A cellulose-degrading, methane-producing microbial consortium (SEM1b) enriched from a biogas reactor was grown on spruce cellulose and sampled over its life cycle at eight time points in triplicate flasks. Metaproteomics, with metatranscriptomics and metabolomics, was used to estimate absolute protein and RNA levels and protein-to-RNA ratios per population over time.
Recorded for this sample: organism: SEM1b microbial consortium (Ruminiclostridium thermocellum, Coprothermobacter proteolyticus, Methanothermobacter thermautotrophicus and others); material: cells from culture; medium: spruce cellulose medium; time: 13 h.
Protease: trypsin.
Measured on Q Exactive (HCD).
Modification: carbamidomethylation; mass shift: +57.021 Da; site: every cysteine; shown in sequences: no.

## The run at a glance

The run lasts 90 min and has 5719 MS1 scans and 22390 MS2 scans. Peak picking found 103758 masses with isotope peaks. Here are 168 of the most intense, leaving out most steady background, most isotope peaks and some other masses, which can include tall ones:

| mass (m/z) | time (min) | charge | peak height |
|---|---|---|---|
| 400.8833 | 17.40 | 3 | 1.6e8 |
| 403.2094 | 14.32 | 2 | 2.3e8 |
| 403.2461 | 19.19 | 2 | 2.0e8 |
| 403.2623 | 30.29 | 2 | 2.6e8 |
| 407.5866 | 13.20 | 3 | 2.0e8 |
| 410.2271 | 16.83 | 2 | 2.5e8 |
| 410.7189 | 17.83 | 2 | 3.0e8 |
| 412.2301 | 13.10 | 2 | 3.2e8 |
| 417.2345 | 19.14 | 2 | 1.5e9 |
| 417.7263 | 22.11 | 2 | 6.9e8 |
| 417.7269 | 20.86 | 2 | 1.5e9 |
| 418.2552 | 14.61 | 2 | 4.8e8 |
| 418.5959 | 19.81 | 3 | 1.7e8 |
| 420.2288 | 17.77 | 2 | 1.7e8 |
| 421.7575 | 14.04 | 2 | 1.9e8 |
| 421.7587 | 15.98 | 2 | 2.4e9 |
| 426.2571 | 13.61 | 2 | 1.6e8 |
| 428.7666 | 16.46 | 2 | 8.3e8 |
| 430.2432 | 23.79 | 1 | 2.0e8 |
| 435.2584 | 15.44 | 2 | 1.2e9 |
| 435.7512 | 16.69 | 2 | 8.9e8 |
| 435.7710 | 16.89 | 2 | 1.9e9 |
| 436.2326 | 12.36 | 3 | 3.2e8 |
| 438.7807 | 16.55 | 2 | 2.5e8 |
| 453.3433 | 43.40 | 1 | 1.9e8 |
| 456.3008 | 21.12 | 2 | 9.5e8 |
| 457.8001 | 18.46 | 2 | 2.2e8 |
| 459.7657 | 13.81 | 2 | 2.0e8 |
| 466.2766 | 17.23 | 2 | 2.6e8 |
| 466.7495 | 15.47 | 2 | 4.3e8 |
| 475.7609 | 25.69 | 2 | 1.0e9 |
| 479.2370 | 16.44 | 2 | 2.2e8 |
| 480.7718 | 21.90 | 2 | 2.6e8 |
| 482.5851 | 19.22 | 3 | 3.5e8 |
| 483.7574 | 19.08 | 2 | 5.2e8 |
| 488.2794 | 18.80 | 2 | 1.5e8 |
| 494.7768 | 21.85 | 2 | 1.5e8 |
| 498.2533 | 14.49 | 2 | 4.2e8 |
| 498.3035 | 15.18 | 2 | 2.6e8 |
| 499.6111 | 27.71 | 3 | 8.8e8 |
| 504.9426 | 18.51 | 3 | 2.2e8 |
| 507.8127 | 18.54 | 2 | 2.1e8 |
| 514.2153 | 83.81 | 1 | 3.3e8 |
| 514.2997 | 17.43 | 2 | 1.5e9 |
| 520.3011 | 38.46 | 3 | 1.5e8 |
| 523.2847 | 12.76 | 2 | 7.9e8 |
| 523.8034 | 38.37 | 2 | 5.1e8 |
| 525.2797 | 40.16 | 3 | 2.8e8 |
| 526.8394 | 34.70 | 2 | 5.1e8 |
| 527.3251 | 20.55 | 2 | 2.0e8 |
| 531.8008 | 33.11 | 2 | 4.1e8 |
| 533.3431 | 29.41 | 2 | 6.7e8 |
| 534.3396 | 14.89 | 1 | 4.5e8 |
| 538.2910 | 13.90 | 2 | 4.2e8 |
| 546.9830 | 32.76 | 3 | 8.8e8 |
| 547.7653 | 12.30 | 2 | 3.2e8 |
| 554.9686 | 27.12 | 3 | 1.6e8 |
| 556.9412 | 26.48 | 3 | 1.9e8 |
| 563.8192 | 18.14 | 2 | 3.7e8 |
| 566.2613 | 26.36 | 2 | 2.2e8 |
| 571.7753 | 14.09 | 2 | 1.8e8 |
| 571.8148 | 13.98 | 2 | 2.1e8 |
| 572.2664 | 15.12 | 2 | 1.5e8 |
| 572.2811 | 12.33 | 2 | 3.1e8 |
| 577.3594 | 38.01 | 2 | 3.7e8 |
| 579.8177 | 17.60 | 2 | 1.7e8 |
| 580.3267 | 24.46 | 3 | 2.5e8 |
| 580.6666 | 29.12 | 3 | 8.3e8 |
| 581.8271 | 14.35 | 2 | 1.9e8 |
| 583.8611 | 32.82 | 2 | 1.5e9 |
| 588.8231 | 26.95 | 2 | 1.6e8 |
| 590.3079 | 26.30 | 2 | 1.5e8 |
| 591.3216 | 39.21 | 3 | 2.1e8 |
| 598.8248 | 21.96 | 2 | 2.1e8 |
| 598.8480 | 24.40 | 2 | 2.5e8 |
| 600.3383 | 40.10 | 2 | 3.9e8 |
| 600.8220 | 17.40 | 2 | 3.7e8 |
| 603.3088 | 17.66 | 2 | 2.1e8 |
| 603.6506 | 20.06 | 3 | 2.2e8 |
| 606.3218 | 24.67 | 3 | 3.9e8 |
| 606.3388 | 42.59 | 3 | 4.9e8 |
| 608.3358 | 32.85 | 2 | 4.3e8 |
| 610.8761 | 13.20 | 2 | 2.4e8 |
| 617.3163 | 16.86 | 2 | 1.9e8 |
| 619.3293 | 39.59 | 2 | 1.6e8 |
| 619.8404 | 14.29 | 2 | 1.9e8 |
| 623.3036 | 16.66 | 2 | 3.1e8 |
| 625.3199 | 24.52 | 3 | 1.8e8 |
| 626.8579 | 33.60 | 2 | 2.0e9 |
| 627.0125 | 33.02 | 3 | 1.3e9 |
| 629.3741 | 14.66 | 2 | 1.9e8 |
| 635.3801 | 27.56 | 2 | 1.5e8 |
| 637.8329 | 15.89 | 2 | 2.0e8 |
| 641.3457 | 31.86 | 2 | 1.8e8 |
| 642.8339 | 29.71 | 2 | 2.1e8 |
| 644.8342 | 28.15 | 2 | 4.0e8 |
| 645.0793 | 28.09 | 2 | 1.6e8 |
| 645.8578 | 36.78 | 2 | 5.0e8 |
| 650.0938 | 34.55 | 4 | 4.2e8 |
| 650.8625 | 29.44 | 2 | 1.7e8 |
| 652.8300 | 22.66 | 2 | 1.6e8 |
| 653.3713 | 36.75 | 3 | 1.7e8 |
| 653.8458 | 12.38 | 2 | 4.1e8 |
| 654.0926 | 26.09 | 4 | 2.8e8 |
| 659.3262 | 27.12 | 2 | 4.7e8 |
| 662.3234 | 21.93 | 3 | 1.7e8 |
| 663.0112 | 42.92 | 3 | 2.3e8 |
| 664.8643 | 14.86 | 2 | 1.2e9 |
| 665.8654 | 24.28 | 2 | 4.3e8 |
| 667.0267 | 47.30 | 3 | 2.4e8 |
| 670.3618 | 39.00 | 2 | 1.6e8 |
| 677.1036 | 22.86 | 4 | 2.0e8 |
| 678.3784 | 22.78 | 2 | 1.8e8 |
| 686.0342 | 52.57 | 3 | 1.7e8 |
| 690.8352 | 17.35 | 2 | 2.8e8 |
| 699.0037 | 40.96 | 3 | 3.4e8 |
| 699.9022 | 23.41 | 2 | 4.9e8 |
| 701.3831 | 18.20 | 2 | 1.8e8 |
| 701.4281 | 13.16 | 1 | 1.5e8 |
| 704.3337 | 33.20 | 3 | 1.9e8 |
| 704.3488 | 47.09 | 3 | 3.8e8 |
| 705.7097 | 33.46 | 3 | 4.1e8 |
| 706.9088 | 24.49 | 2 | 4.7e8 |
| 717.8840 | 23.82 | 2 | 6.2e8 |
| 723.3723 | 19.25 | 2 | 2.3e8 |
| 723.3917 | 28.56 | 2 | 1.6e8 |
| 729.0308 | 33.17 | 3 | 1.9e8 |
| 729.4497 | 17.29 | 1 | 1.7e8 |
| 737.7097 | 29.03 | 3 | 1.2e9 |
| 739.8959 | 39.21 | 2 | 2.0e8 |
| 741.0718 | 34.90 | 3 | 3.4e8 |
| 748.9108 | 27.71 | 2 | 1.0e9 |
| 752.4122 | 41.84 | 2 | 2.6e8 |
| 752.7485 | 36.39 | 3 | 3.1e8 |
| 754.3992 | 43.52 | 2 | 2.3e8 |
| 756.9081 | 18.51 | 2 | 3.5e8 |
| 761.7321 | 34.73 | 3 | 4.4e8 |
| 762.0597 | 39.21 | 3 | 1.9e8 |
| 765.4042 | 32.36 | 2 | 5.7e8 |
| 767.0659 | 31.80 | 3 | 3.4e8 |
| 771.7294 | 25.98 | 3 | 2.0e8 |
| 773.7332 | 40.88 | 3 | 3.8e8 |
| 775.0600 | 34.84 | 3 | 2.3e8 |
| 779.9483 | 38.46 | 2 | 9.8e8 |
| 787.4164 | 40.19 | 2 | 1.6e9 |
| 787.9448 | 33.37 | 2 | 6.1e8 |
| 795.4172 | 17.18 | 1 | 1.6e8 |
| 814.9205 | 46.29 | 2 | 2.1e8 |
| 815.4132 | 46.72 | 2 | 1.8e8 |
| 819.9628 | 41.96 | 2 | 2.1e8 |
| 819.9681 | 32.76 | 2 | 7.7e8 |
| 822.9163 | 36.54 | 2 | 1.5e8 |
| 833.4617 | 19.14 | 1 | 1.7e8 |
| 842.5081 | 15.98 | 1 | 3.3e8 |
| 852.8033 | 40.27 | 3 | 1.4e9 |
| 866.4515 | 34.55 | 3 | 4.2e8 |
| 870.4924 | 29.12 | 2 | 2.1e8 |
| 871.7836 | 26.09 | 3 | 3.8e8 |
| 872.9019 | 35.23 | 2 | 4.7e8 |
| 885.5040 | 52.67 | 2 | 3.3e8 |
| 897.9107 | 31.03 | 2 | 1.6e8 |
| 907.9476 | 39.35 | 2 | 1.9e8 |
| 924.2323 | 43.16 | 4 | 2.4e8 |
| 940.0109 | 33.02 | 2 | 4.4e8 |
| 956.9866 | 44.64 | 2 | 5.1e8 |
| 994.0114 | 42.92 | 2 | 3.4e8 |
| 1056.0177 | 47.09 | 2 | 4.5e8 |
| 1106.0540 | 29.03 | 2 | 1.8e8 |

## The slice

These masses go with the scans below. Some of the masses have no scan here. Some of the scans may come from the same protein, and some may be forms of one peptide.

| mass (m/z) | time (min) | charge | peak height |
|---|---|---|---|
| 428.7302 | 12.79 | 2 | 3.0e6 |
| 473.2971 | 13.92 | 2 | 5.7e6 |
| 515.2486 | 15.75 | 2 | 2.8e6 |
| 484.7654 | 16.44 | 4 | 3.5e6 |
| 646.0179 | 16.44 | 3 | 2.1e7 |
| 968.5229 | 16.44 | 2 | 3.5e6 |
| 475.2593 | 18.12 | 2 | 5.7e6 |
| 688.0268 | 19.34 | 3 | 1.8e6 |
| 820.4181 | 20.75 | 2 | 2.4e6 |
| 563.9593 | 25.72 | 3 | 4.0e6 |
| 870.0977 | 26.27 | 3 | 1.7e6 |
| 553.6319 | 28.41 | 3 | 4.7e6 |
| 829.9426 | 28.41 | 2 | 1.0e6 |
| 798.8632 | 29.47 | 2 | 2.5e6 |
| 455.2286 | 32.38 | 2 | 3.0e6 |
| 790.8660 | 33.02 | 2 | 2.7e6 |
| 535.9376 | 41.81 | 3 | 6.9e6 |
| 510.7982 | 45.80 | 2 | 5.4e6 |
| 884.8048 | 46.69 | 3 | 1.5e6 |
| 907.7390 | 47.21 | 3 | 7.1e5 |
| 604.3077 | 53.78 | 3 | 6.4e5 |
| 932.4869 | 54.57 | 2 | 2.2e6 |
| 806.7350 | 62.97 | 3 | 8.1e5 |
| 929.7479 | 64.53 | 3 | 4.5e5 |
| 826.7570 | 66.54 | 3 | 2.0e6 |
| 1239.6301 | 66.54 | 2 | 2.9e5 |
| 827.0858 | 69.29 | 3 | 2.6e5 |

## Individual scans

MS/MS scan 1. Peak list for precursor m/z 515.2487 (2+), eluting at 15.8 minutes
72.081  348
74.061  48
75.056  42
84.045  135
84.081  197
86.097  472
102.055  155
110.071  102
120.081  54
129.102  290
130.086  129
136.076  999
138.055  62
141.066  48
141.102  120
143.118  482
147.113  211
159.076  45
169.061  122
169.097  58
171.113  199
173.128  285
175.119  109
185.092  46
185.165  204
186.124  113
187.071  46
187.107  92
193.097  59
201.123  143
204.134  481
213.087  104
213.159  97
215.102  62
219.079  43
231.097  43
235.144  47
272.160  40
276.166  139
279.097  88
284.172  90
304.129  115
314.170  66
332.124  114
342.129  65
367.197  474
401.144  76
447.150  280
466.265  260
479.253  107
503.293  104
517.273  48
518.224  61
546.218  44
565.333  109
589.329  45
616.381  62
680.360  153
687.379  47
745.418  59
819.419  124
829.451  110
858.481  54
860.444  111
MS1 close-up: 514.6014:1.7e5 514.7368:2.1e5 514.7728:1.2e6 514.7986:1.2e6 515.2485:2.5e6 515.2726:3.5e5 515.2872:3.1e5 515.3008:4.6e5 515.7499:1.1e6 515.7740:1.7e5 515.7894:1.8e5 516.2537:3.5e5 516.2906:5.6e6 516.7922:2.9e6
Fragment ions:
- 72.081: Imm-V
- 84.045: Imm-E-H2O
- 84.081: Imm-K-NH3
- 102.055: a1
- 129.102: y1-H2O
- 130.086: y1-NH3
- 136.076: Imm-Y
- 147.113: y1
- 159.076: a2
- 169.061: b2-H2O
- 186.124: y2-H2O
- 187.071: b2
- 187.107: y2-NH3
- 204.134: y2
- 215.102: int DV
- 279.097: int YD
- 314.170: int DVV
- 332.124: b3-H2O
- 367.197: y3
- 447.150: b4-H2O
- 466.265: y4
- 546.218: b5-H2O
- 565.333: y5
- 680.360: y6
Best match: EGYDVVYGK (prob. 99%)
Protein: Glycosyl transferase family 2 (Cthe_3094, A3DK10, Acetivibrio thermocellus)
Likely also present: APDELSLQR [z=2] - b2 169.097, y1 175.119, y4 503.293, y5 616.381, y6 745.418, y7 860.444

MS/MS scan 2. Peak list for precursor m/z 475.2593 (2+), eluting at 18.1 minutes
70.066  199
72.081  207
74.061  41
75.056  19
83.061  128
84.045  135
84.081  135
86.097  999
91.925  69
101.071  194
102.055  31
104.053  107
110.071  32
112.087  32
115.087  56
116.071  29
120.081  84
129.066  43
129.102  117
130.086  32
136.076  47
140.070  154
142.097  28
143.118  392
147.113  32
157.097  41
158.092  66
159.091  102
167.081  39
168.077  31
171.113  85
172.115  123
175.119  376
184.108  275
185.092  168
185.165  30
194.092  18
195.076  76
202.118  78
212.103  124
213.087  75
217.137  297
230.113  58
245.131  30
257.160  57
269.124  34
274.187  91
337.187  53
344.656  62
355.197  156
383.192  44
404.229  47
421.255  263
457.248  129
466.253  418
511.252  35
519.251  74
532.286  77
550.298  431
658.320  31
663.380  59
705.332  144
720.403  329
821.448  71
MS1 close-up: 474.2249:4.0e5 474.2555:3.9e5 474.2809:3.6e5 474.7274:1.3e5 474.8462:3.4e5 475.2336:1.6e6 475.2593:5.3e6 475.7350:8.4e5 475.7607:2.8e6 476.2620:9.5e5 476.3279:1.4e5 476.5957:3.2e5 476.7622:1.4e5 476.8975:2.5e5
Fragment ions:
- 72.081: Imm-V
- 74.061: Imm-T
- 84.045: Imm-E-H2O
- 86.097: Imm-L/I
- 101.071: a1
- 102.055: Imm-E
- 112.087: Imm-R-NH3
- 120.081: Imm-F
- 143.118: int GI-CO
- 158.092: y1-NH3
- 171.113: int GI
- 175.119: y1
- 202.118: a2
- 212.103: b2-H2O
- 213.087: b2-NH3
- 230.113: b2
- 257.160: y2-NH3
- 269.124: b3-H2O
- 274.187: y2
- 383.192: b4-NH3
- 404.229: y3-NH3
- 421.255: y3
- 466.253: parent-H2O 2+
- 511.252: b5-H2O
- 532.286: y4-H2O
- 550.298: y4
- 658.320: b6-H2O
- 663.380: y5
- 720.403: y6
- 821.448: y7
Best match: QTGIEFVR (prob. 99%)
Protein: Glycosyl transferase family 2 (Cthe_3094, A3DK10, Acetivibrio thermocellus)

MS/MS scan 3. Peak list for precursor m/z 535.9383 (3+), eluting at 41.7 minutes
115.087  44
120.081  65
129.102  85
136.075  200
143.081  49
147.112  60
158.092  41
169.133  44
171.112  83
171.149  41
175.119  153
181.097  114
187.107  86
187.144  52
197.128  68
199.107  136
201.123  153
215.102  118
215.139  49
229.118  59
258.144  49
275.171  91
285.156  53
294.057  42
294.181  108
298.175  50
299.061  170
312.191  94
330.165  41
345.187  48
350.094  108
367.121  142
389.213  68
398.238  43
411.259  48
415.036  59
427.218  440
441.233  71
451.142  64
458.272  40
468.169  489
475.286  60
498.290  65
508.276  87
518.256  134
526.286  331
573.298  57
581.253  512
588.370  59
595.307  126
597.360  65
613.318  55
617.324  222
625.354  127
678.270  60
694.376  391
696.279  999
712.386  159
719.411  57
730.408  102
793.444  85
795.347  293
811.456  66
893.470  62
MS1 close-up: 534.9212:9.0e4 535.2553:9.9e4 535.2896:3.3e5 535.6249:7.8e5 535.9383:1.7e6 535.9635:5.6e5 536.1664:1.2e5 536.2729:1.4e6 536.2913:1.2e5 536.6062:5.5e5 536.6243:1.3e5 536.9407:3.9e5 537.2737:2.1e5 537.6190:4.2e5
Fragment ions: -
Best match: unknown

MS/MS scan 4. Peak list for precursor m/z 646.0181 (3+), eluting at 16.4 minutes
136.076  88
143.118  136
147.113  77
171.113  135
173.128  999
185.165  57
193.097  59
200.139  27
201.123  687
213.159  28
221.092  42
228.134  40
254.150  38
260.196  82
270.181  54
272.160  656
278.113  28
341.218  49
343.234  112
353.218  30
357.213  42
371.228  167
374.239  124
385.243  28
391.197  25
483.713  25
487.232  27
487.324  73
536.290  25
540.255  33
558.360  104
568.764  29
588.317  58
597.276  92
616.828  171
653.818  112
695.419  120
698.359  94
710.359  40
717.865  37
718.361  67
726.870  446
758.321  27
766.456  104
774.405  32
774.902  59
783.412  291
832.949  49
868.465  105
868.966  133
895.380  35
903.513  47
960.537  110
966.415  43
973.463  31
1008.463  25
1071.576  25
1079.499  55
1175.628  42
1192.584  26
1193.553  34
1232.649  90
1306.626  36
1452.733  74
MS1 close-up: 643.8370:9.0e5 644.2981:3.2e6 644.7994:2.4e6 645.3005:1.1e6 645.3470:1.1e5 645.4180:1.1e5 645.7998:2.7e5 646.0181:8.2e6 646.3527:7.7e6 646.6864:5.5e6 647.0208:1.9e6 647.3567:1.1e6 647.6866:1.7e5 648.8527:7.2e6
Fragment ions:
- 136.076: Imm-Y
- 143.118: int VA-CO
- 147.113: y1
- 171.113: int VA
- 173.128: a2
- 193.097: int GY-CO
- 200.139: int LN-CO
- 201.123: b2
- 221.092: int GY
- 228.134: int LN
- 254.150: b3-H2O
- 260.196: y2
- 272.160: b3
- 278.113: int GYG
- 341.218: int LNL
- 357.213: y3-NH3
- 374.239: y3
- 385.243: b4
- 391.197: int IGYG
- 487.324: y4
- 558.360: y5
- 695.419: y6
- 832.949: y16 2+
- 868.465: y17 2+
- 868.966: y17 2+ 13C
Best match: TVAIIGYGSQGHGHALNLK (prob. 99%)
Protein: Ketol-acid reductoisomerase (NADP(+)) (ilvC, F4LQR6, Tepidanaerobacter acetatoxydans)

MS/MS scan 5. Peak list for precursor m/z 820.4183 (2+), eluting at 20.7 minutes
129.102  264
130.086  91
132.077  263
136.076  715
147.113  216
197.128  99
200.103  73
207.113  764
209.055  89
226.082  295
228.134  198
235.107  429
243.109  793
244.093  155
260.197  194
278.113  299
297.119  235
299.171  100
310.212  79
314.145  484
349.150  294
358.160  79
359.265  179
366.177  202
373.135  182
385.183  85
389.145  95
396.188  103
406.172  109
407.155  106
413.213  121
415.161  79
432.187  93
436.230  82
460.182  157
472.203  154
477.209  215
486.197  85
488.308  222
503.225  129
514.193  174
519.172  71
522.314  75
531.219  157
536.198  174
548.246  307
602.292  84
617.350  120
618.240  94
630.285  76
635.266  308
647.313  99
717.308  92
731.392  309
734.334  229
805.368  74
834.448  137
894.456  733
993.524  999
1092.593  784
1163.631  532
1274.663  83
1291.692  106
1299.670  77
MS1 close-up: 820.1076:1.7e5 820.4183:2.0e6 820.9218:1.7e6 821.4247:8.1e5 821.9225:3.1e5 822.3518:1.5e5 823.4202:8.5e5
Fragment ions:
- 129.102: y1-H2O
- 130.086: y1-NH3
- 136.076: Imm-Y
- 147.113: y1
- 200.103: int QA
- 207.113: a2
- 226.082: int NE-H2O
- 235.107: b2
- 243.109: int NQ
- 244.093: int NE
- 260.197: y2
- 278.113: int YN
- 299.171: int QAV
- 314.145: int NQA
- 349.150: b3
- 358.160: int EEV
- 359.265: y3
- 373.135: int NEE
- 389.145: int YNE-H2O
- 406.172: int YNQ
- 407.155: int YNE
- 413.213: int NQAV
- 460.182: b4-NH3
- 472.203: int NEEV
- 477.209: b4
- 488.308: y4
- 531.219: b5-NH3
- 536.198: int YNEE
- 548.246: b5
- 617.350: y5
- 630.285: b6-NH3
- 647.313: b6
- 731.392: y6
- 894.456: y7
- 993.524: y8
- 1092.593: y9
- 1163.631: y10
- 1274.663: y11-NH3
- 1291.692: y11
Best match: AYNQAVVYNEEVIK (prob. 99%)
Protein: Extracellular solute-binding protein family 1 (Cst_c04690, L7VLV4, Thermoclostridium stercorarium)

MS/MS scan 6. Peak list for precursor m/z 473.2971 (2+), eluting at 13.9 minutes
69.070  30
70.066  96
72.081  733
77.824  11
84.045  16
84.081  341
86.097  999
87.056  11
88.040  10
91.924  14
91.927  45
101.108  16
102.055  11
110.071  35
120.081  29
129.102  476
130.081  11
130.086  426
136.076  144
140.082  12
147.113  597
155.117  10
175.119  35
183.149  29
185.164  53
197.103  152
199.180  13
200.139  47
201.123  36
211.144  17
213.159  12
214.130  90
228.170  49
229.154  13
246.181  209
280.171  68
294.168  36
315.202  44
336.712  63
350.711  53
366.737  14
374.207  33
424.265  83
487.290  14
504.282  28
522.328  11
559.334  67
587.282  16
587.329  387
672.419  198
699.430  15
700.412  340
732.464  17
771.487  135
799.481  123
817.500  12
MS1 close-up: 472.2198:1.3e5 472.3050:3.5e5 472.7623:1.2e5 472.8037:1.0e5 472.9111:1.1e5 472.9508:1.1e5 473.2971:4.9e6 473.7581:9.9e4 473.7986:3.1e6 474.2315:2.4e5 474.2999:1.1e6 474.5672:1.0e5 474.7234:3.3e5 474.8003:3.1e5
Fragment ions:
- 70.066: Imm-P
- 72.081: Imm-V
- 84.081: Imm-K-NH3
- 86.097: Imm-L/I
- 101.108: Imm-K
- 129.102: y1-H2O
- 130.086: y1-NH3
- 136.076: Imm-Y
- 147.113: y1
- 183.149: int PL-CO
- 185.164: int IV-CO
- 197.103: b2-NH3
- 211.144: int PL
- 213.159: int IV
- 214.130: b2
- 228.170: y2-H2O
- 229.154: y2-NH3
- 246.181: y2
- 294.168: b5 2+
- 350.711: b6 2+
- 366.737: y6 2+
- 374.207: int PLY
- 424.265: b4
- 487.290: int PLYI
- 522.328: y4
- 559.334: a5
- 587.329: b5
- 672.419: a6
- 700.412: b6
- 732.464: y6
- 771.487: a7
- 799.481: b7
Best match: GRPLYIVK (prob. 95%)
Protein: Glycosyl transferase family 2 (Cthe_3094, A3DK10, Acetivibrio thermocellus)

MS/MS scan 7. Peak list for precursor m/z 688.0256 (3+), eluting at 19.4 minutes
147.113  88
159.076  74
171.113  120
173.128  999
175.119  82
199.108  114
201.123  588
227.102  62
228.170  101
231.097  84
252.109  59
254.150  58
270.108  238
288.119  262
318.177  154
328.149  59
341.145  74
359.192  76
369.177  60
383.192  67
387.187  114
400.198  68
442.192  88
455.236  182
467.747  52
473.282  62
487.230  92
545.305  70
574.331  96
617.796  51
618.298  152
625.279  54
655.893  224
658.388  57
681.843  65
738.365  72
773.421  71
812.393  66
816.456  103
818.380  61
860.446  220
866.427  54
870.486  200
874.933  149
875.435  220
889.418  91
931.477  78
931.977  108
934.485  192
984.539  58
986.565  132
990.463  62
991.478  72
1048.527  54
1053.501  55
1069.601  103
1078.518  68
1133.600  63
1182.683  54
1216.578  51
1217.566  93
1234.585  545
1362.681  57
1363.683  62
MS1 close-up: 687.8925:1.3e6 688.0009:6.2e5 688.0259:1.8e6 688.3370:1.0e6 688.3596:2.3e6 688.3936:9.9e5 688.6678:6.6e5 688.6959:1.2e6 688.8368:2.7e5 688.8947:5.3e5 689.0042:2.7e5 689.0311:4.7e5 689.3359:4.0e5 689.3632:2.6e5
Fragment ions:
- 147.113: y1
- 159.076: int GT
- 171.113: int IG
- 173.128: a2
- 201.123: b2
- 228.170: int VK
- 231.097: int TE
- 252.109: int HN
- 270.108: int GTE-H2O
- 288.119: int GTE
- 318.177: y3
- 387.187: int GTEV
- 455.236: y4
- 617.796: y11 2+
- 618.298: y5
- 681.843: y12 2+
- 818.380: y7
- 866.427: y16-NH3 2+
- 874.933: y16 2+
- 875.435: y16 2+ 13C
- 889.418: y8
- 931.477: y17 2+
- 931.977: y17 2+ 13C
- 990.463: y9
- 1216.578: y11-H2O
- 1217.566: y11-NH3
- 1234.585: y11
- 1362.681: y12
- 1363.683: y12 13C
Best match: SLIGTEVKPFTAEAYHNGK (prob. 99%)
Protein: Alkyl hydroperoxide reductase C (Cthe_1965, A3DGV4, Acetivibrio thermocellus)
Likely also present: KLM[+15.9949]GLEITGGIAR [z=2] - y1 175.119, y5 473.282, y6 574.331, y8 816.456, y10 986.565, y11 1133.600

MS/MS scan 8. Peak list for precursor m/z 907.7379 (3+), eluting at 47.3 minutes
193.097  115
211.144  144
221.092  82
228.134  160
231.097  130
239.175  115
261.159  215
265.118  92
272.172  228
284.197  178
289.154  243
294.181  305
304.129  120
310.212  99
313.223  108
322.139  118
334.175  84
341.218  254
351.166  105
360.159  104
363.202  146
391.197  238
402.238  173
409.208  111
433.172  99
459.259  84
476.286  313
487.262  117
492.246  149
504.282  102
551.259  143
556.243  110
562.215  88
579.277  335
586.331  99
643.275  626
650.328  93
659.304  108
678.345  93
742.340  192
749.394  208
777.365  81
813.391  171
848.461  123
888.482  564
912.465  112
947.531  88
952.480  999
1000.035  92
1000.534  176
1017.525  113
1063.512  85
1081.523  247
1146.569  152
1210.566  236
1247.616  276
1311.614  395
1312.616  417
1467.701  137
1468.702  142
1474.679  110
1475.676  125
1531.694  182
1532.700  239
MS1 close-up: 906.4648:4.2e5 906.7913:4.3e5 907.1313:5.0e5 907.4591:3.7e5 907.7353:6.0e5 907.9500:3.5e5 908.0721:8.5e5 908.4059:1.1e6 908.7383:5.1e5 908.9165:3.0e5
Fragment ions: -
Best match: none found

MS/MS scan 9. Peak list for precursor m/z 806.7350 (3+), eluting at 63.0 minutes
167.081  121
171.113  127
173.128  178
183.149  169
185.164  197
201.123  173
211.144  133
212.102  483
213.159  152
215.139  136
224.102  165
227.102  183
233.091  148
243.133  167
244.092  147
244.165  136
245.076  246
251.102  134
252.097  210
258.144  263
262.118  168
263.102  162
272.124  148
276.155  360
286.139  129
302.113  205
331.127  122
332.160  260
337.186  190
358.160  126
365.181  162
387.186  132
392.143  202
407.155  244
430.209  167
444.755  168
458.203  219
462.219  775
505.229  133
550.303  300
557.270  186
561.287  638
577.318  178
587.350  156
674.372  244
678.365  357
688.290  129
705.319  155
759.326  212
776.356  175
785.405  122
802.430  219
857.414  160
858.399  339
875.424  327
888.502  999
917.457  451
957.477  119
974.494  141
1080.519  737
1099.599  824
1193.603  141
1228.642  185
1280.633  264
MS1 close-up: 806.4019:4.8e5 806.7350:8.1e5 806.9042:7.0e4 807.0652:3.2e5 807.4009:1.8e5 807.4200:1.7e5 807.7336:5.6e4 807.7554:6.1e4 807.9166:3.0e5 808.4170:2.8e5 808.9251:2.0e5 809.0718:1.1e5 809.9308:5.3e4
Fragment ions:
- 171.113: int AV
- 173.128: int SI-CO
- 185.164: int IV-CO
- 201.123: int SI
- 213.159: int IV
- 233.091: int YS-H2O
- 244.092: int DQ
- 251.102: int YS
- 258.144: y2-H2O
- 262.118: b2
- 276.155: y2
- 286.139: int VGE
- 331.127: int NTD
- 387.186: y3-H2O
- 407.155: int YDQ
- 462.219: y4
- 561.287: y5
- 674.372: y6
- 688.290: b6-NH3
- 705.319: b6
- 759.326: b7-NH3
- 776.356: b7
- 785.405: y7-NH3
- 802.430: y7
- 857.414: b8-H2O
- 858.399: b8-NH3
- 875.424: b8
- 917.457: y8
- 974.494: b9
- 1080.519: y9
- 1193.603: y10
- 1280.633: y11
Best match: FNTDNIAVVYSIYDQIVGEEK as its M+1 isotope (prob. 99%)
Protein: Alpha/beta hydrolase (Cthe_0134, A3DBP6, Acetivibrio thermocellus)

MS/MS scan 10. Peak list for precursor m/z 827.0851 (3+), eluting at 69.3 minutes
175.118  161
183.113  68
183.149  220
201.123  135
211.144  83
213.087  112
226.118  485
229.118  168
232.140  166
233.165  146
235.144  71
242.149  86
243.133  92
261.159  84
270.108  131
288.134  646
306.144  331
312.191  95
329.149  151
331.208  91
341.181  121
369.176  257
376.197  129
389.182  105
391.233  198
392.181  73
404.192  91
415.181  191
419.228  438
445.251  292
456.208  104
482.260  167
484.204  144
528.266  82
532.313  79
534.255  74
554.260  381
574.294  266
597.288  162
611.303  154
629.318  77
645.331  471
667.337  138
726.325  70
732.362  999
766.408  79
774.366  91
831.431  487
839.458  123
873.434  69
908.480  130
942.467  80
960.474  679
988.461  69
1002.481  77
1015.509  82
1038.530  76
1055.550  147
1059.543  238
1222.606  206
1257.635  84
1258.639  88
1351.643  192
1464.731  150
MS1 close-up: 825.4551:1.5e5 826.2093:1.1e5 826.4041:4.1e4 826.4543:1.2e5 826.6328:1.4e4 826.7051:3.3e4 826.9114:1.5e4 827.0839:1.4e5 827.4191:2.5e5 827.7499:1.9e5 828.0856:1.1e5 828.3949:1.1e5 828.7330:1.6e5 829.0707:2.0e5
Fragment ions:
- 175.118: y1
- 201.123: int ID-CO
- 213.087: int DP
- 229.118: int ID
- 232.140: y2
- 233.165: int FI-CO
- 243.133: int IQ[+0.9840]
- 261.159: int FI
- 270.108: int PDG
- 288.134: b3-H2O
- 306.144: b3
- 331.208: y3
- 369.176: int PDGV
- 391.233: a4
- 392.181: int Q[+0.9840]YV
- 419.228: b4
- 445.251: y4
- 482.260: int PDGVI
- 532.313: b5
- 574.294: y5
- 611.303: int PDGVIQ[+0.9840]
- 645.331: y6
- 732.362: y7
- 831.431: y8
- 942.467: y9-H2O
- 960.474: y9
- 1015.509: b10
- 1059.543: y10
- 1222.606: y11
- 1257.635: b12
- 1258.639: b12 13C
- 1351.643: y12
- 1464.731: y13
Best match: GTFIIDPDGVIQ[+0.9840]YVEVSAENVGR (prob. 99%)
Protein: Alkyl hydroperoxide reductase C (Cthe_1965, A3DGV4, Acetivibrio thermocellus)

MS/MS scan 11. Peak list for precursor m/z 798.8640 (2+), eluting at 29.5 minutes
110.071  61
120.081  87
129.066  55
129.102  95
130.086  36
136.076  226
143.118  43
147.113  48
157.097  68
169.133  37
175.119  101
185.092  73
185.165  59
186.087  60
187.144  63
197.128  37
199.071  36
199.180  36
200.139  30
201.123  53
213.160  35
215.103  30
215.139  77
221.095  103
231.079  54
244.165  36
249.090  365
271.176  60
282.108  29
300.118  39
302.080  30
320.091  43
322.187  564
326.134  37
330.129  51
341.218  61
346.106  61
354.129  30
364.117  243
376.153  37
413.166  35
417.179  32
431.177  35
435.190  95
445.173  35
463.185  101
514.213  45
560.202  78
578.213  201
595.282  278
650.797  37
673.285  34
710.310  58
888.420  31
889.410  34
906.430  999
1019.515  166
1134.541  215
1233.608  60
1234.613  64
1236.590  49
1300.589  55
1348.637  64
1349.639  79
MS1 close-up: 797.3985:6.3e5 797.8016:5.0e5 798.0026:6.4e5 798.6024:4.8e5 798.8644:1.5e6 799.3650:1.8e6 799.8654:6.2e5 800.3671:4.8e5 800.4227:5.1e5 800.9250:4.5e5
Fragment ions:
- 120.081: Imm-F
- 169.133: int PV-CO
- 175.119: y1
- 185.092: b2-CH4SO
- 197.128: int PV
- 215.103: int DV
- 221.095: a2
- 231.079: b2-H2O
- 249.090: b2
- 300.118: b3-CH4SO
- 322.187: y2
- 330.129: int DVD
- 346.106: b3-H2O
- 364.117: b3
- 431.177: int TDVD
- 435.190: a4
- 445.173: b4-H2O
- 463.185: b4
- 514.213: b5-CH4SO
- 560.202: b5-H2O
- 578.213: b5
- 595.282: y5
- 673.285: b6-H2O
- 710.310: y6
- 888.420: y8-H2O
- 889.410: y8-NH3
- 906.430: y8
- 1019.515: y9
- 1134.541: y10
- 1233.608: y11
- 1234.613: y11 13C
- 1348.637: y12
- 1349.639: y12 13C
Best match: M[+15.9949]TDVDIPVDTGDFR (prob. 99%)
Protein: Glycosyl transferase family 2 (Cthe_3094, A3DK10, Acetivibrio thermocellus)

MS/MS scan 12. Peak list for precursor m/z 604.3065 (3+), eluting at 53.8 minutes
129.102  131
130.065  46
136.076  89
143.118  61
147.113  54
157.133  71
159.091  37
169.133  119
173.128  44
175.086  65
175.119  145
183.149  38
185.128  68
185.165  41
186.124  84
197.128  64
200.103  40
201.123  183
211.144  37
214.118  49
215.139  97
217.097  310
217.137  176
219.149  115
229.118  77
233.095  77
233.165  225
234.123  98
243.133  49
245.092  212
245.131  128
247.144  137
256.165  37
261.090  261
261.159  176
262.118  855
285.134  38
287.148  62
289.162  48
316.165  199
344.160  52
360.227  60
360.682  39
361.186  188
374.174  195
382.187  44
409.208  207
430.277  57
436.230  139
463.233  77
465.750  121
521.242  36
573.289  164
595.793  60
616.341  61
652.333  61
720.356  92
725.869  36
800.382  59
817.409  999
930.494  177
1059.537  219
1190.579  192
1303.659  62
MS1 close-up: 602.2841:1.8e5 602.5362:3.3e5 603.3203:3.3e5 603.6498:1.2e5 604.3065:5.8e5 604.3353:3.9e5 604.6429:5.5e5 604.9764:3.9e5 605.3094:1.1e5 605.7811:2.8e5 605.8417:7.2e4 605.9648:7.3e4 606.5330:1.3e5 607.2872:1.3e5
Fragment ions:
- 175.119: y1
- 183.149: int LP-CO
- 186.124: int NV-CO
- 211.144: int LP
- 214.118: int NV
- 215.139: int EL-CO
- 217.137: int LM-CO
- 219.149: int VF-CO
- 233.095: int ME-CO
- 233.165: int FL-CO
- 234.123: a2
- 243.133: int EL
- 245.092: b2-NH3
- 245.131: int LM
- 247.144: int VF
- 261.090: int ME
- 261.159: int FL
- 262.118: b2
- 285.134: int FH
- 287.148: y4 2+
- 289.162: y2
- 344.160: b3-NH3
- 360.227: int VFL
- 360.682: y5 2+
- 361.186: b3
- 374.174: int LME
- 382.187: int PFH
- 409.208: y6 2+
- 436.230: y3
- 465.750: y7 2+
- 521.242: int FLME
- 573.289: y4
- 595.793: y9 2+
- 652.333: y10 2+
- 720.356: y5
- 725.869: y11 2+
- 800.382: y6-NH3
- 817.409: y6
- 930.494: y7
- 1059.537: y8
- 1190.579: y9
- 1303.659: y10
Best match: FNVFLMELPFHFNR (prob. 99%)
Protein: Alpha/beta hydrolase (Cthe_0134, A3DBP6, Acetivibrio thermocellus)

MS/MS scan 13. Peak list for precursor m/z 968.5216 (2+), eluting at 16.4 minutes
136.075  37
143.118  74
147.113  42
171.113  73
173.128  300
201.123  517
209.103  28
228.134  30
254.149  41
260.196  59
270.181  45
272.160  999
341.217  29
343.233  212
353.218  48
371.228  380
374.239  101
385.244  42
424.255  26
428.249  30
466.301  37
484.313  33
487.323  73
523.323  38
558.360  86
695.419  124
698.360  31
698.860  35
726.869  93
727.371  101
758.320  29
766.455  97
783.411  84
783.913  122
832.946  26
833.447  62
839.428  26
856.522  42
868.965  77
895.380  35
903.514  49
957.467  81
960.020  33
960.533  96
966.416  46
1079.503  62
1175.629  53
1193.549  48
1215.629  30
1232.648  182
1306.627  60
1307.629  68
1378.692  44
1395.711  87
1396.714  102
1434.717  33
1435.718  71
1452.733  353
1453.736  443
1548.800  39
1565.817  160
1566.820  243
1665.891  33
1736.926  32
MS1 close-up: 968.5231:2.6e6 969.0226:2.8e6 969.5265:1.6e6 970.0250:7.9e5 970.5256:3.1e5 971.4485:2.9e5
The same neutral mass as scan 4, in a different charge state and at about the same time. Shared peaks include scan 4's b4, y1, y2, y3, y4, y5, y6 and y16 2+.
Fragment ions:
- 136.075: Imm-Y
- 147.113: y1
- 173.128: a2
- 201.123: b2
- 254.149: b3-H2O
- 260.196: y2
- 272.160: b3
- 341.217: int LNL
- 374.239: y3
- 385.244: b4
- 487.323: y4
- 558.360: y5
- 695.419: y6
- 832.946: y16 2+
- 1378.692: b14
Best match: TVAIIGYGSQGHGHALNLK (prob. 99%)
Protein: Ketol-acid reductoisomerase (NADP(+)) (ilvC, F4LQR6, Tepidanaerobacter acetatoxydans)

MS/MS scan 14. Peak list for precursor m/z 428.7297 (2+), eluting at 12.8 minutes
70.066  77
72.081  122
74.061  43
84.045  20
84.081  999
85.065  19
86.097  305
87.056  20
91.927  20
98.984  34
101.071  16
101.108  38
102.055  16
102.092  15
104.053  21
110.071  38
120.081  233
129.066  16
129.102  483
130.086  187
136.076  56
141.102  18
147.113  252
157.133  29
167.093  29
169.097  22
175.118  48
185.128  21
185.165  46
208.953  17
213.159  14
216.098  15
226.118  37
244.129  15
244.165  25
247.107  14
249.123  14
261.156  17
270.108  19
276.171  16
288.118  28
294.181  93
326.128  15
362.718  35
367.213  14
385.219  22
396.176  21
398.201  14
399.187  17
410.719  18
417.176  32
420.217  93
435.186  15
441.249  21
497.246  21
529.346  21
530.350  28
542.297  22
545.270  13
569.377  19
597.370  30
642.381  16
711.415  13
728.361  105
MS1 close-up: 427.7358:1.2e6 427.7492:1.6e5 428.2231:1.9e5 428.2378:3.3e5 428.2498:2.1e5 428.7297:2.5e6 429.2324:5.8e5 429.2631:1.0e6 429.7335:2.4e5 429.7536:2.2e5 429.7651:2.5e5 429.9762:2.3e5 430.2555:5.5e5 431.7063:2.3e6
Fragment ions:
- 74.061: Imm-T
- 84.045: Imm-E-H2O
- 84.081: Imm-K-NH3
- 101.108: a1
- 102.055: Imm-E
- 120.081: Imm-F
- 129.102: y1-H2O
- 130.086: y1-NH3
- 147.113: y1
- 169.097: b2-NH3
- 270.108: int GET-H2O
- 276.171: y2-H2O
- 288.118: int GET
- 294.181: y2
- 398.201: b4-H2O
- 399.187: b4-NH3
- 420.217: parent-NH3 2+
- 435.186: int GETF
- 441.249: y3
- 542.297: y4
- 545.270: b5-H2O
- 728.361: y6
Best match: KGETFFK (prob. 90%)
Protein: Glycosyl transferase family 2 (Cthe_3094, A3DK10, Acetivibrio thermocellus)

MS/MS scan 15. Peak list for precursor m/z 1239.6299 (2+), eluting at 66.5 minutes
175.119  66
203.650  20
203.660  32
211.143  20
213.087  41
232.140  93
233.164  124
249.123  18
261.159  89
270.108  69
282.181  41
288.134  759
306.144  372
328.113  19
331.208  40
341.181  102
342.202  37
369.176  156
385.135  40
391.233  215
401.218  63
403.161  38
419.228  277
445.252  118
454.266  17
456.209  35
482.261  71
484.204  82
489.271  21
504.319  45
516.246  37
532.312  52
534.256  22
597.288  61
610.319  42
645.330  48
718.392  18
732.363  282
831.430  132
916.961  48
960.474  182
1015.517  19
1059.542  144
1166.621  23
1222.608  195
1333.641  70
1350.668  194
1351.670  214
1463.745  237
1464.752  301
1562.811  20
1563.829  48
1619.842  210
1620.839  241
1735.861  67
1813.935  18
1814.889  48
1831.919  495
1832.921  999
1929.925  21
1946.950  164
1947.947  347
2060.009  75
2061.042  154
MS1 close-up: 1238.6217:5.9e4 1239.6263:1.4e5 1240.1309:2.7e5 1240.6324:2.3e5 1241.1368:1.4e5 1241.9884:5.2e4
Compared with scan 10, this peptide measures about 0.99 Da lighter. Recurring here: scan 10's y3, y4, y6, y7, y8, y9, y10 and y11. Shifted by that mass: scan 10's y12 to 1350.668, y13 to 1463.745.
Fragment ions:
- 175.119: y1
- 213.087: int DP
- 232.140: y2
- 233.164: int FI-CO
- 249.123: int TF
- 261.159: int FI
- 270.108: int PDG
- 288.134: b3-H2O
- 306.144: b3
- 328.113: int DPD
- 331.208: y3
- 342.202: int IID
- 369.176: int PDGV
- 385.135: int DPDG
- 391.233: a4
- 401.218: b4-H2O
- 419.228: b4
- 445.252: y4
- 482.261: int PDGVI
- 489.271: int FIID
- 504.319: a5
- 532.312: b5
- 610.319: int PDGVIQ
- 645.330: y6
- 732.363: y7
- 831.430: y8
- 960.474: y9
- 1015.517: b10
- 1059.542: y10
- 1222.608: y11
- 1333.641: y12-NH3
- 1350.668: y12
- 1351.670: y12 13C
- 1463.745: y13
- 1464.752: y13 13C
- 1562.811: y14
- 1619.842: y15
- 1620.839: y15 13C
- 1814.889: y17-NH3
- 1831.919: y17
- 1832.921: y17 13C
- 1929.925: y18-NH3
- 1946.950: y18
- 1947.947: y18 13C
Best match: GTFIIDPDGVIQYVEVSAENVGR (prob. 99%)
Protein: Alkyl hydroperoxide reductase C (Cthe_1965, A3DGV4, Acetivibrio thermocellus)

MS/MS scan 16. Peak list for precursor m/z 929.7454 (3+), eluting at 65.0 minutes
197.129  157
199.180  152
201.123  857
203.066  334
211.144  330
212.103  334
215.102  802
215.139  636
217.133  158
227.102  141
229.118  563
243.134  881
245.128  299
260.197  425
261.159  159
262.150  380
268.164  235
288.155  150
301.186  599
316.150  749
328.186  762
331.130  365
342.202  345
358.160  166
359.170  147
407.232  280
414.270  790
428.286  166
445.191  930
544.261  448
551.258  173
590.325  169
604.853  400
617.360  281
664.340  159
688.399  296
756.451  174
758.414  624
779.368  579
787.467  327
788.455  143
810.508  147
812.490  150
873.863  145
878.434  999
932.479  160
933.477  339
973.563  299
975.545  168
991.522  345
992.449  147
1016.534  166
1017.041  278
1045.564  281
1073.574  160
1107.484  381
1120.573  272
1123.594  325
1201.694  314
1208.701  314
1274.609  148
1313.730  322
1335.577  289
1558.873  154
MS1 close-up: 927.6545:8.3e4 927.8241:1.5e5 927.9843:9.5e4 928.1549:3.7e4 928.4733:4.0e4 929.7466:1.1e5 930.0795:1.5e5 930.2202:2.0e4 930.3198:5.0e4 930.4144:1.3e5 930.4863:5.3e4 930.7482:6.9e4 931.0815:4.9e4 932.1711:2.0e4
Fragment ions: -
Best match: no confident match

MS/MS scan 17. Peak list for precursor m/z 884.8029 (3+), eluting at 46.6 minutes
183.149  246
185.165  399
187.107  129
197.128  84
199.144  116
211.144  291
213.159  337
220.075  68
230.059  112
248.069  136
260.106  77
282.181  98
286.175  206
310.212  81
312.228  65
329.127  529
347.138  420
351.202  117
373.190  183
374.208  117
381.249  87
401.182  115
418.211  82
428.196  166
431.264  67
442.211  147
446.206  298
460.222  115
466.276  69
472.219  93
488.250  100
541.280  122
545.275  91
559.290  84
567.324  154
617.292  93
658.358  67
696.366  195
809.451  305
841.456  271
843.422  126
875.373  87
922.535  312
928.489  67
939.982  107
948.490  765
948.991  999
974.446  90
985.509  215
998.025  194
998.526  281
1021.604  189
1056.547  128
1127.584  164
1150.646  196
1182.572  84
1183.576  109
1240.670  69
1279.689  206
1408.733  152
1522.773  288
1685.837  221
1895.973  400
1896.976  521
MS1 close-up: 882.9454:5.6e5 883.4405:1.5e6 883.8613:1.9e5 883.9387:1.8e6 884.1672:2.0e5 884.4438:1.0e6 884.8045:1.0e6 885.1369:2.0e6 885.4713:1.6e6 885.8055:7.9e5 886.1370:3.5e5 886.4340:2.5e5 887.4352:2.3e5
Fragment ions:
- 183.149: int PL-CO
- 185.165: a2
- 187.107: int SV
- 197.128: int VP
- 199.144: int VV
- 211.144: int PL
- 213.159: b2
- 220.075: int CS-CO
- 230.059: int CS-H2O
- 248.069: int CS
- 260.106: int VC
- 286.175: int SVV
- 310.212: int VPL
- 329.127: int VCS-H2O
- 347.138: int VCS
- 373.190: b3
- 374.208: int PLY
- 442.211: b4-H2O
- 446.206: int VCSV
- 460.222: b4
- 466.276: y3
- 488.250: int PLYN
- 541.280: b5-H2O
- 559.290: b5
- 567.324: y4
- 617.292: int PLYNE
- 658.358: b6
- 696.366: y5
- 809.451: y6
- 843.422: y13 2+
- 922.535: y7
- 939.982: y15-NH3 2+
- 948.490: y15 2+
- 948.991: y15 2+ 13C
- 998.025: y16 2+
- 998.526: y16 2+ 13C
- 1021.604: y8
- 1150.646: y9
- 1279.689: y10
- 1408.733: y11
- 1522.773: y12
- 1685.837: y13
- 1895.973: y15
- 1896.976: y15 13C
Best match: IVCSVVVPLYNEEEVILETYKR (prob. 99%)
Protein: Glycosyl transferase family 2 (Cthe_3094, A3DK10, Acetivibrio thermocellus)
Likely also present: IVVAFIAAGSPPPVFER [z=2] - b3 312.228, y7 841.456, y8 928.489, y9 985.509, y10 1056.547, y11 1127.584, y12 1240.670

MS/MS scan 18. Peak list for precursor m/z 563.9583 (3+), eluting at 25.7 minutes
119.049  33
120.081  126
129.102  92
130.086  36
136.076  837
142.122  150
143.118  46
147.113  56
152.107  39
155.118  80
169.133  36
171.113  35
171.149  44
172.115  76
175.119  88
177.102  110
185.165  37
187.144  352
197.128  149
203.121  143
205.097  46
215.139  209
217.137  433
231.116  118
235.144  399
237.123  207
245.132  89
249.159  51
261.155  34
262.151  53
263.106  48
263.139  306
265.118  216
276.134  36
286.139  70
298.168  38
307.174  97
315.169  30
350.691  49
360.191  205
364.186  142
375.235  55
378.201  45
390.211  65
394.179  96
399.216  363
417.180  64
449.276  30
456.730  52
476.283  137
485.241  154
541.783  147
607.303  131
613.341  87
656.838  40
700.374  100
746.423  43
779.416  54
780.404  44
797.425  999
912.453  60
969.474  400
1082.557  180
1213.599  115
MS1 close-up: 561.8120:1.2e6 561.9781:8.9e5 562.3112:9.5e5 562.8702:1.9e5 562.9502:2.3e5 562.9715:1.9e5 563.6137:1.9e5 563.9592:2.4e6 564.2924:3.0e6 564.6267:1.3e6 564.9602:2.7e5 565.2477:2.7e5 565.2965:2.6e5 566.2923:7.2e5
Fragment ions:
- 136.076: Imm-Y
- 143.118: int IG-CO
- 171.113: int IG
- 175.119: y1
- 187.144: a2
- 197.128: b2-H2O
- 203.121: int VM-CO
- 215.139: b2
- 217.137: int MI-CO
- 231.116: int VM
- 235.144: int YV-CO
- 237.123: int TY-CO
- 245.132: int MI
- 262.151: y2
- 263.139: int YV
- 265.118: int TY
- 286.139: int IGD
- 298.168: y5-H2O 2+
- 307.174: y5 2+
- 350.691: y6 2+
- 360.191: b3-H2O
- 364.186: int TYV
- 375.235: y3
- 378.201: b3
- 390.211: y7-H2O 2+
- 394.179: int YVM
- 399.216: y7 2+
- 417.180: int MIGD
- 456.730: y8 2+
- 476.283: y4
- 485.241: y9 2+
- 541.783: y10 2+
- 607.303: y11 2+
- 613.341: y5
- 656.838: y12 2+
- 700.374: y6
- 779.416: y7-H2O
- 780.404: y7-NH3
- 797.425: y7
- 912.453: y8
- 969.474: y9
- 1082.557: y10
- 1213.599: y11
Best match: ITYVMIGDPSHTLSR (prob. 99%)
Protein: Alkyl hydroperoxide reductase C (Cthe_1965, A3DGV4, Acetivibrio thermocellus)

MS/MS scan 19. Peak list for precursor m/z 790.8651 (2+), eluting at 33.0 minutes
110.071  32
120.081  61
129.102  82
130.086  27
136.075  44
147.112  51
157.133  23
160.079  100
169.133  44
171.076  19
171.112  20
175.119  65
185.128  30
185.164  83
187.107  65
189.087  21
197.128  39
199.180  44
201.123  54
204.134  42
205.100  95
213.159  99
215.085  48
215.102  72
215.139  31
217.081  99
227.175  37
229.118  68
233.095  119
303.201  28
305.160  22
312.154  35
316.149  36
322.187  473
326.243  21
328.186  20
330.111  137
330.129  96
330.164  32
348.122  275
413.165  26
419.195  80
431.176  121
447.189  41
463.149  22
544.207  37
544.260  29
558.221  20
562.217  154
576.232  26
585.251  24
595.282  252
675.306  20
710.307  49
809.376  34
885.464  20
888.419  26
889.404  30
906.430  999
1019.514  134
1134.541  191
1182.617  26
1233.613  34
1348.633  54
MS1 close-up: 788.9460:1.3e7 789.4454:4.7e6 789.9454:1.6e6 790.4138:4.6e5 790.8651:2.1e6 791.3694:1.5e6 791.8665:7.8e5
Compared with scan 11, this peptide measures about 16.00 Da lighter. Recurring here: scan 11's y2, y5, y6, y8, y9, y10, y11 and y12. Shifted by that mass: that scan's b2 to 233.095, b3 to 348.122, b4 to 447.189, b5 to 562.217.
Fragment ions:
- 120.081: Imm-F
- 169.133: int PV-CO
- 175.119: y1
- 187.107: int DV-CO
- 189.087: int TD-CO
- 197.128: int PV
- 201.123: int DI-CO
- 205.100: a2
- 215.085: b2-H2O
- 215.102: int DV
- 217.081: int TD
- 229.118: int DI
- 233.095: b2
- 305.160: y2-NH3
- 312.154: int PVD
- 316.149: int TDV
- 322.187: y2
- 328.186: int VDI
- 330.111: b3-H2O
- 330.129: int DVD
- 348.122: b3
- 419.195: a4
- 431.176: int TDVD
- 447.189: b4
- 544.207: b5-H2O
- 562.217: b5
- 585.251: int PVDTGD
- 595.282: y5
- 675.306: b6
- 710.307: y6
- 809.376: y7
- 888.419: y8-H2O
- 889.404: y8-NH3
- 906.430: y8
- 1019.514: y9
- 1134.541: y10
- 1233.613: y11
- 1348.633: y12
Best match: MTDVDIPVDTGDFR (prob. 99%)
Protein: Glycosyl transferase family 2 (Cthe_3094, A3DK10, Acetivibrio thermocellus)

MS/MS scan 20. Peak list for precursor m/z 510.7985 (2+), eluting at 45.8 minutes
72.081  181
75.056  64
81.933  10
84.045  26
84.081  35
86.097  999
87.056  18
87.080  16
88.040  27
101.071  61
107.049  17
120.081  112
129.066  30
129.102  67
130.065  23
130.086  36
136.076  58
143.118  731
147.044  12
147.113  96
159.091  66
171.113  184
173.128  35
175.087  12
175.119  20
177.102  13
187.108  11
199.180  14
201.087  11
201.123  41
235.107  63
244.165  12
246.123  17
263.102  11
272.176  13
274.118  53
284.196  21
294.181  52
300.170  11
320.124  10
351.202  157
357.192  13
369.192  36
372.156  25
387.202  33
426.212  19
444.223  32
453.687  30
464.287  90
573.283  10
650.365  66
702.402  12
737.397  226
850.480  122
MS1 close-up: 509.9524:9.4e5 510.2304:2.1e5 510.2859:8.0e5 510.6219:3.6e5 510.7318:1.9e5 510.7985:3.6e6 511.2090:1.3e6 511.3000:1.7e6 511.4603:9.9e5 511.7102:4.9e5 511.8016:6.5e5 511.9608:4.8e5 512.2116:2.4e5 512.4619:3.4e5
Fragment ions:
- 84.081: Imm-K-NH3
- 86.097: Imm-L/I
- 120.081: Imm-F
- 129.102: y1-H2O
- 130.086: y1-NH3
- 143.118: a2
- 147.113: y1
- 159.091: Imm-W
- 171.113: b2
- 173.128: int IS-CO
- 201.123: int IS
- 246.123: int SW-CO
- 272.176: int WL-CO
- 274.118: int SW
- 284.196: b3
- 294.181: y2
- 300.170: int WL
- 351.202: y3
- 357.192: int WLG
- 369.192: int ISW-H2O
- 387.202: int ISW
- 444.223: int SWLG
- 464.287: y4
- 650.365: y5
- 737.397: y6
- 850.480: y7
Best match: GIISWLGFK (prob. 99%)
Protein: Glycosyl transferase family 2 (Cthe_3094, A3DK10, Acetivibrio thermocellus)

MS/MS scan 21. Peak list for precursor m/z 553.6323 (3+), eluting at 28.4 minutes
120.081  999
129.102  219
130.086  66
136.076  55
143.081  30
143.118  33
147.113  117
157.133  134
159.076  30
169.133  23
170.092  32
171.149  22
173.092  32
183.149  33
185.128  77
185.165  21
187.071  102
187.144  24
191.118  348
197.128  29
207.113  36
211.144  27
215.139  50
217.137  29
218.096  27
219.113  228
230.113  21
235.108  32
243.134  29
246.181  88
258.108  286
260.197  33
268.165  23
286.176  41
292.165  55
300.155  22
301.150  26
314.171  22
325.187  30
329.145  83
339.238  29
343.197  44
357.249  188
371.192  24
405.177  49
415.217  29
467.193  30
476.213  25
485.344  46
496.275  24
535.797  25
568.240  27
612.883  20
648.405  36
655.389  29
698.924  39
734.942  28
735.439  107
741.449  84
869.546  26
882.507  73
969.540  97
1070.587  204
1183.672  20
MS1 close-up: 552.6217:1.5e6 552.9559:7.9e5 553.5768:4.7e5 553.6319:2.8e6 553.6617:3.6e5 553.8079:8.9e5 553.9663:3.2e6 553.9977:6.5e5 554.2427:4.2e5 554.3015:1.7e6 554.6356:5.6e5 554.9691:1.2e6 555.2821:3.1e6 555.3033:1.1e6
Fragment ions:
- 120.081: Imm-F
- 129.102: y1-H2O
- 130.086: y1-NH3
- 136.076: Imm-Y
- 143.081: int AA
- 147.113: y1
- 157.133: int AI-CO
- 159.076: int AD-CO
- 183.149: int PL-CO
- 185.128: int AI
- 187.071: int AD
- 187.144: int IT-CO
- 191.118: a2
- 197.128: int IT-H2O
- 207.113: int SF-CO
- 211.144: int PL
- 215.139: int IT
- 219.113: b2
- 235.108: int SF
- 258.108: int AAD
- 260.197: y2
- 268.165: int AIT-H2O
- 286.176: int AIT
- 292.165: int YK
- 300.155: int DAI
- 329.145: int AADA
- 339.238: y3-H2O
- 357.249: y3
- 371.192: int ADAI
- 405.177: b4
- 476.213: b5
- 485.344: y4
- 535.797: y9 2+
- 648.405: y5
- 735.439: y6
- 882.507: y7
- 969.540: y8
- 1070.587: y9
- 1183.672: y10
Best match: FAADAITSFSYKPLK (prob. 99%)
Protein: Glycosyl transferase family 2 (Cthe_3094, A3DK10, Acetivibrio thermocellus)

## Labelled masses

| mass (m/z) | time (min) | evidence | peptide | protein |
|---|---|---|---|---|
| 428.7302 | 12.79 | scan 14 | KGETFFK | Glycosyl transferase family 2 (A3DK10) |
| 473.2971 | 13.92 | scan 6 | GRPLYIVK | Glycosyl transferase family 2 (A3DK10) |
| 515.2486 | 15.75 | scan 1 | EGYDVVYGK | Glycosyl transferase family 2 (A3DK10) |
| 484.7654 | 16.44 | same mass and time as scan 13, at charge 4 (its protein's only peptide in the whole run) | TVAIIGYGSQGHGHALNLK | ilvC (rests on one peptide) |
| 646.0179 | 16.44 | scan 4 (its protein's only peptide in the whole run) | TVAIIGYGSQGHGHALNLK | ilvC (rests on one peptide) |
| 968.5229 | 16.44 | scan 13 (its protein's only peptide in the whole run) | TVAIIGYGSQGHGHALNLK | ilvC (rests on one peptide) |
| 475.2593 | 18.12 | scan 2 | QTGIEFVR | Glycosyl transferase family 2 (A3DK10) |
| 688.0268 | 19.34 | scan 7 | SLIGTEVKPFTAEAYHNGK | Alkyl hydroperoxide reductase C (A3DGV4) |
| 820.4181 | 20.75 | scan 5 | AYNQAVVYNEEVIK | Extracellular solute-binding protein family 1 (L7VLV4) |
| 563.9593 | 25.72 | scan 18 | ITYVMIGDPSHTLSR | Alkyl hydroperoxide reductase C (A3DGV4) |
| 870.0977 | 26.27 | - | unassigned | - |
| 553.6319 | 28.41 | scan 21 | FAADAITSFSYKPLK | Glycosyl transferase family 2 (A3DK10) |
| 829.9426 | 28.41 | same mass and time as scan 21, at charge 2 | FAADAITSFSYKPLK | Glycosyl transferase family 2 (A3DK10) |
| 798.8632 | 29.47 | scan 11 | M[+15.9949]TDVDIPVDTGDFR | Glycosyl transferase family 2 (A3DK10) |
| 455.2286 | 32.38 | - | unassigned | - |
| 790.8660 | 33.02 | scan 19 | MTDVDIPVDTGDFR | Glycosyl transferase family 2 (A3DK10) |
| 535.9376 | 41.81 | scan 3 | unassigned | - |
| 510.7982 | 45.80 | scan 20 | GIISWLGFK | Glycosyl transferase family 2 (A3DK10) |
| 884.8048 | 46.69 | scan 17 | IVCSVVVPLYNEEEVILETYKR | Glycosyl transferase family 2 (A3DK10) |
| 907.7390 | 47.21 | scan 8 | unassigned | - |
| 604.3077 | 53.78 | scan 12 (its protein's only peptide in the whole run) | FNVFLMELPFHFNR | Alpha/beta hydrolase (A3DBP6) (rests on one peptide) |
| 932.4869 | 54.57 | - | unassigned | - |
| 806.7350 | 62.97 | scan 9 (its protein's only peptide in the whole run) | FNTDNIAVVYSIYDQIVGEEK as its M+1 isotope | Alpha/beta hydrolase (A3DBP6) (rests on one peptide) |
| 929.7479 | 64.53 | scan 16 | unassigned | - |
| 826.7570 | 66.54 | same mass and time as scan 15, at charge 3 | GTFIIDPDGVIQYVEVSAENVGR | Alkyl hydroperoxide reductase C (A3DGV4) |
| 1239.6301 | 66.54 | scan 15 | GTFIIDPDGVIQYVEVSAENVGR | Alkyl hydroperoxide reductase C (A3DGV4) |
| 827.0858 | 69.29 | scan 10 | GTFIIDPDGVIQ[+0.9840]YVEVSAENVGR | Alkyl hydroperoxide reductase C (A3DGV4) |

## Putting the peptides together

- Scans 1, 2, 6, 11, 14, 17, 19, 20 and 21: 8 peptides of Glycosyl transferase family 2 (Cthe_3094, A3DK10, Acetivibrio thermocellus). These scans cover residues 5-26, 115-123, 128-134, 148-161, 183-199, 217-231 and 299-306 of its 324 residues.
- Scans 7, 10, 15 and 18: 3 peptides of Alkyl hydroperoxide reductase C (Cthe_1965, A3DGV4, Acetivibrio thermocellus). These scans cover residues 2-20, 92-106 and 121-143 of its 187 residues.
- Scans 9 and 12: 2 peptides of Alpha/beta hydrolase (Cthe_0134, A3DBP6, Acetivibrio thermocellus). These scans cover residues 122-135 and 259-279 of its 323 residues.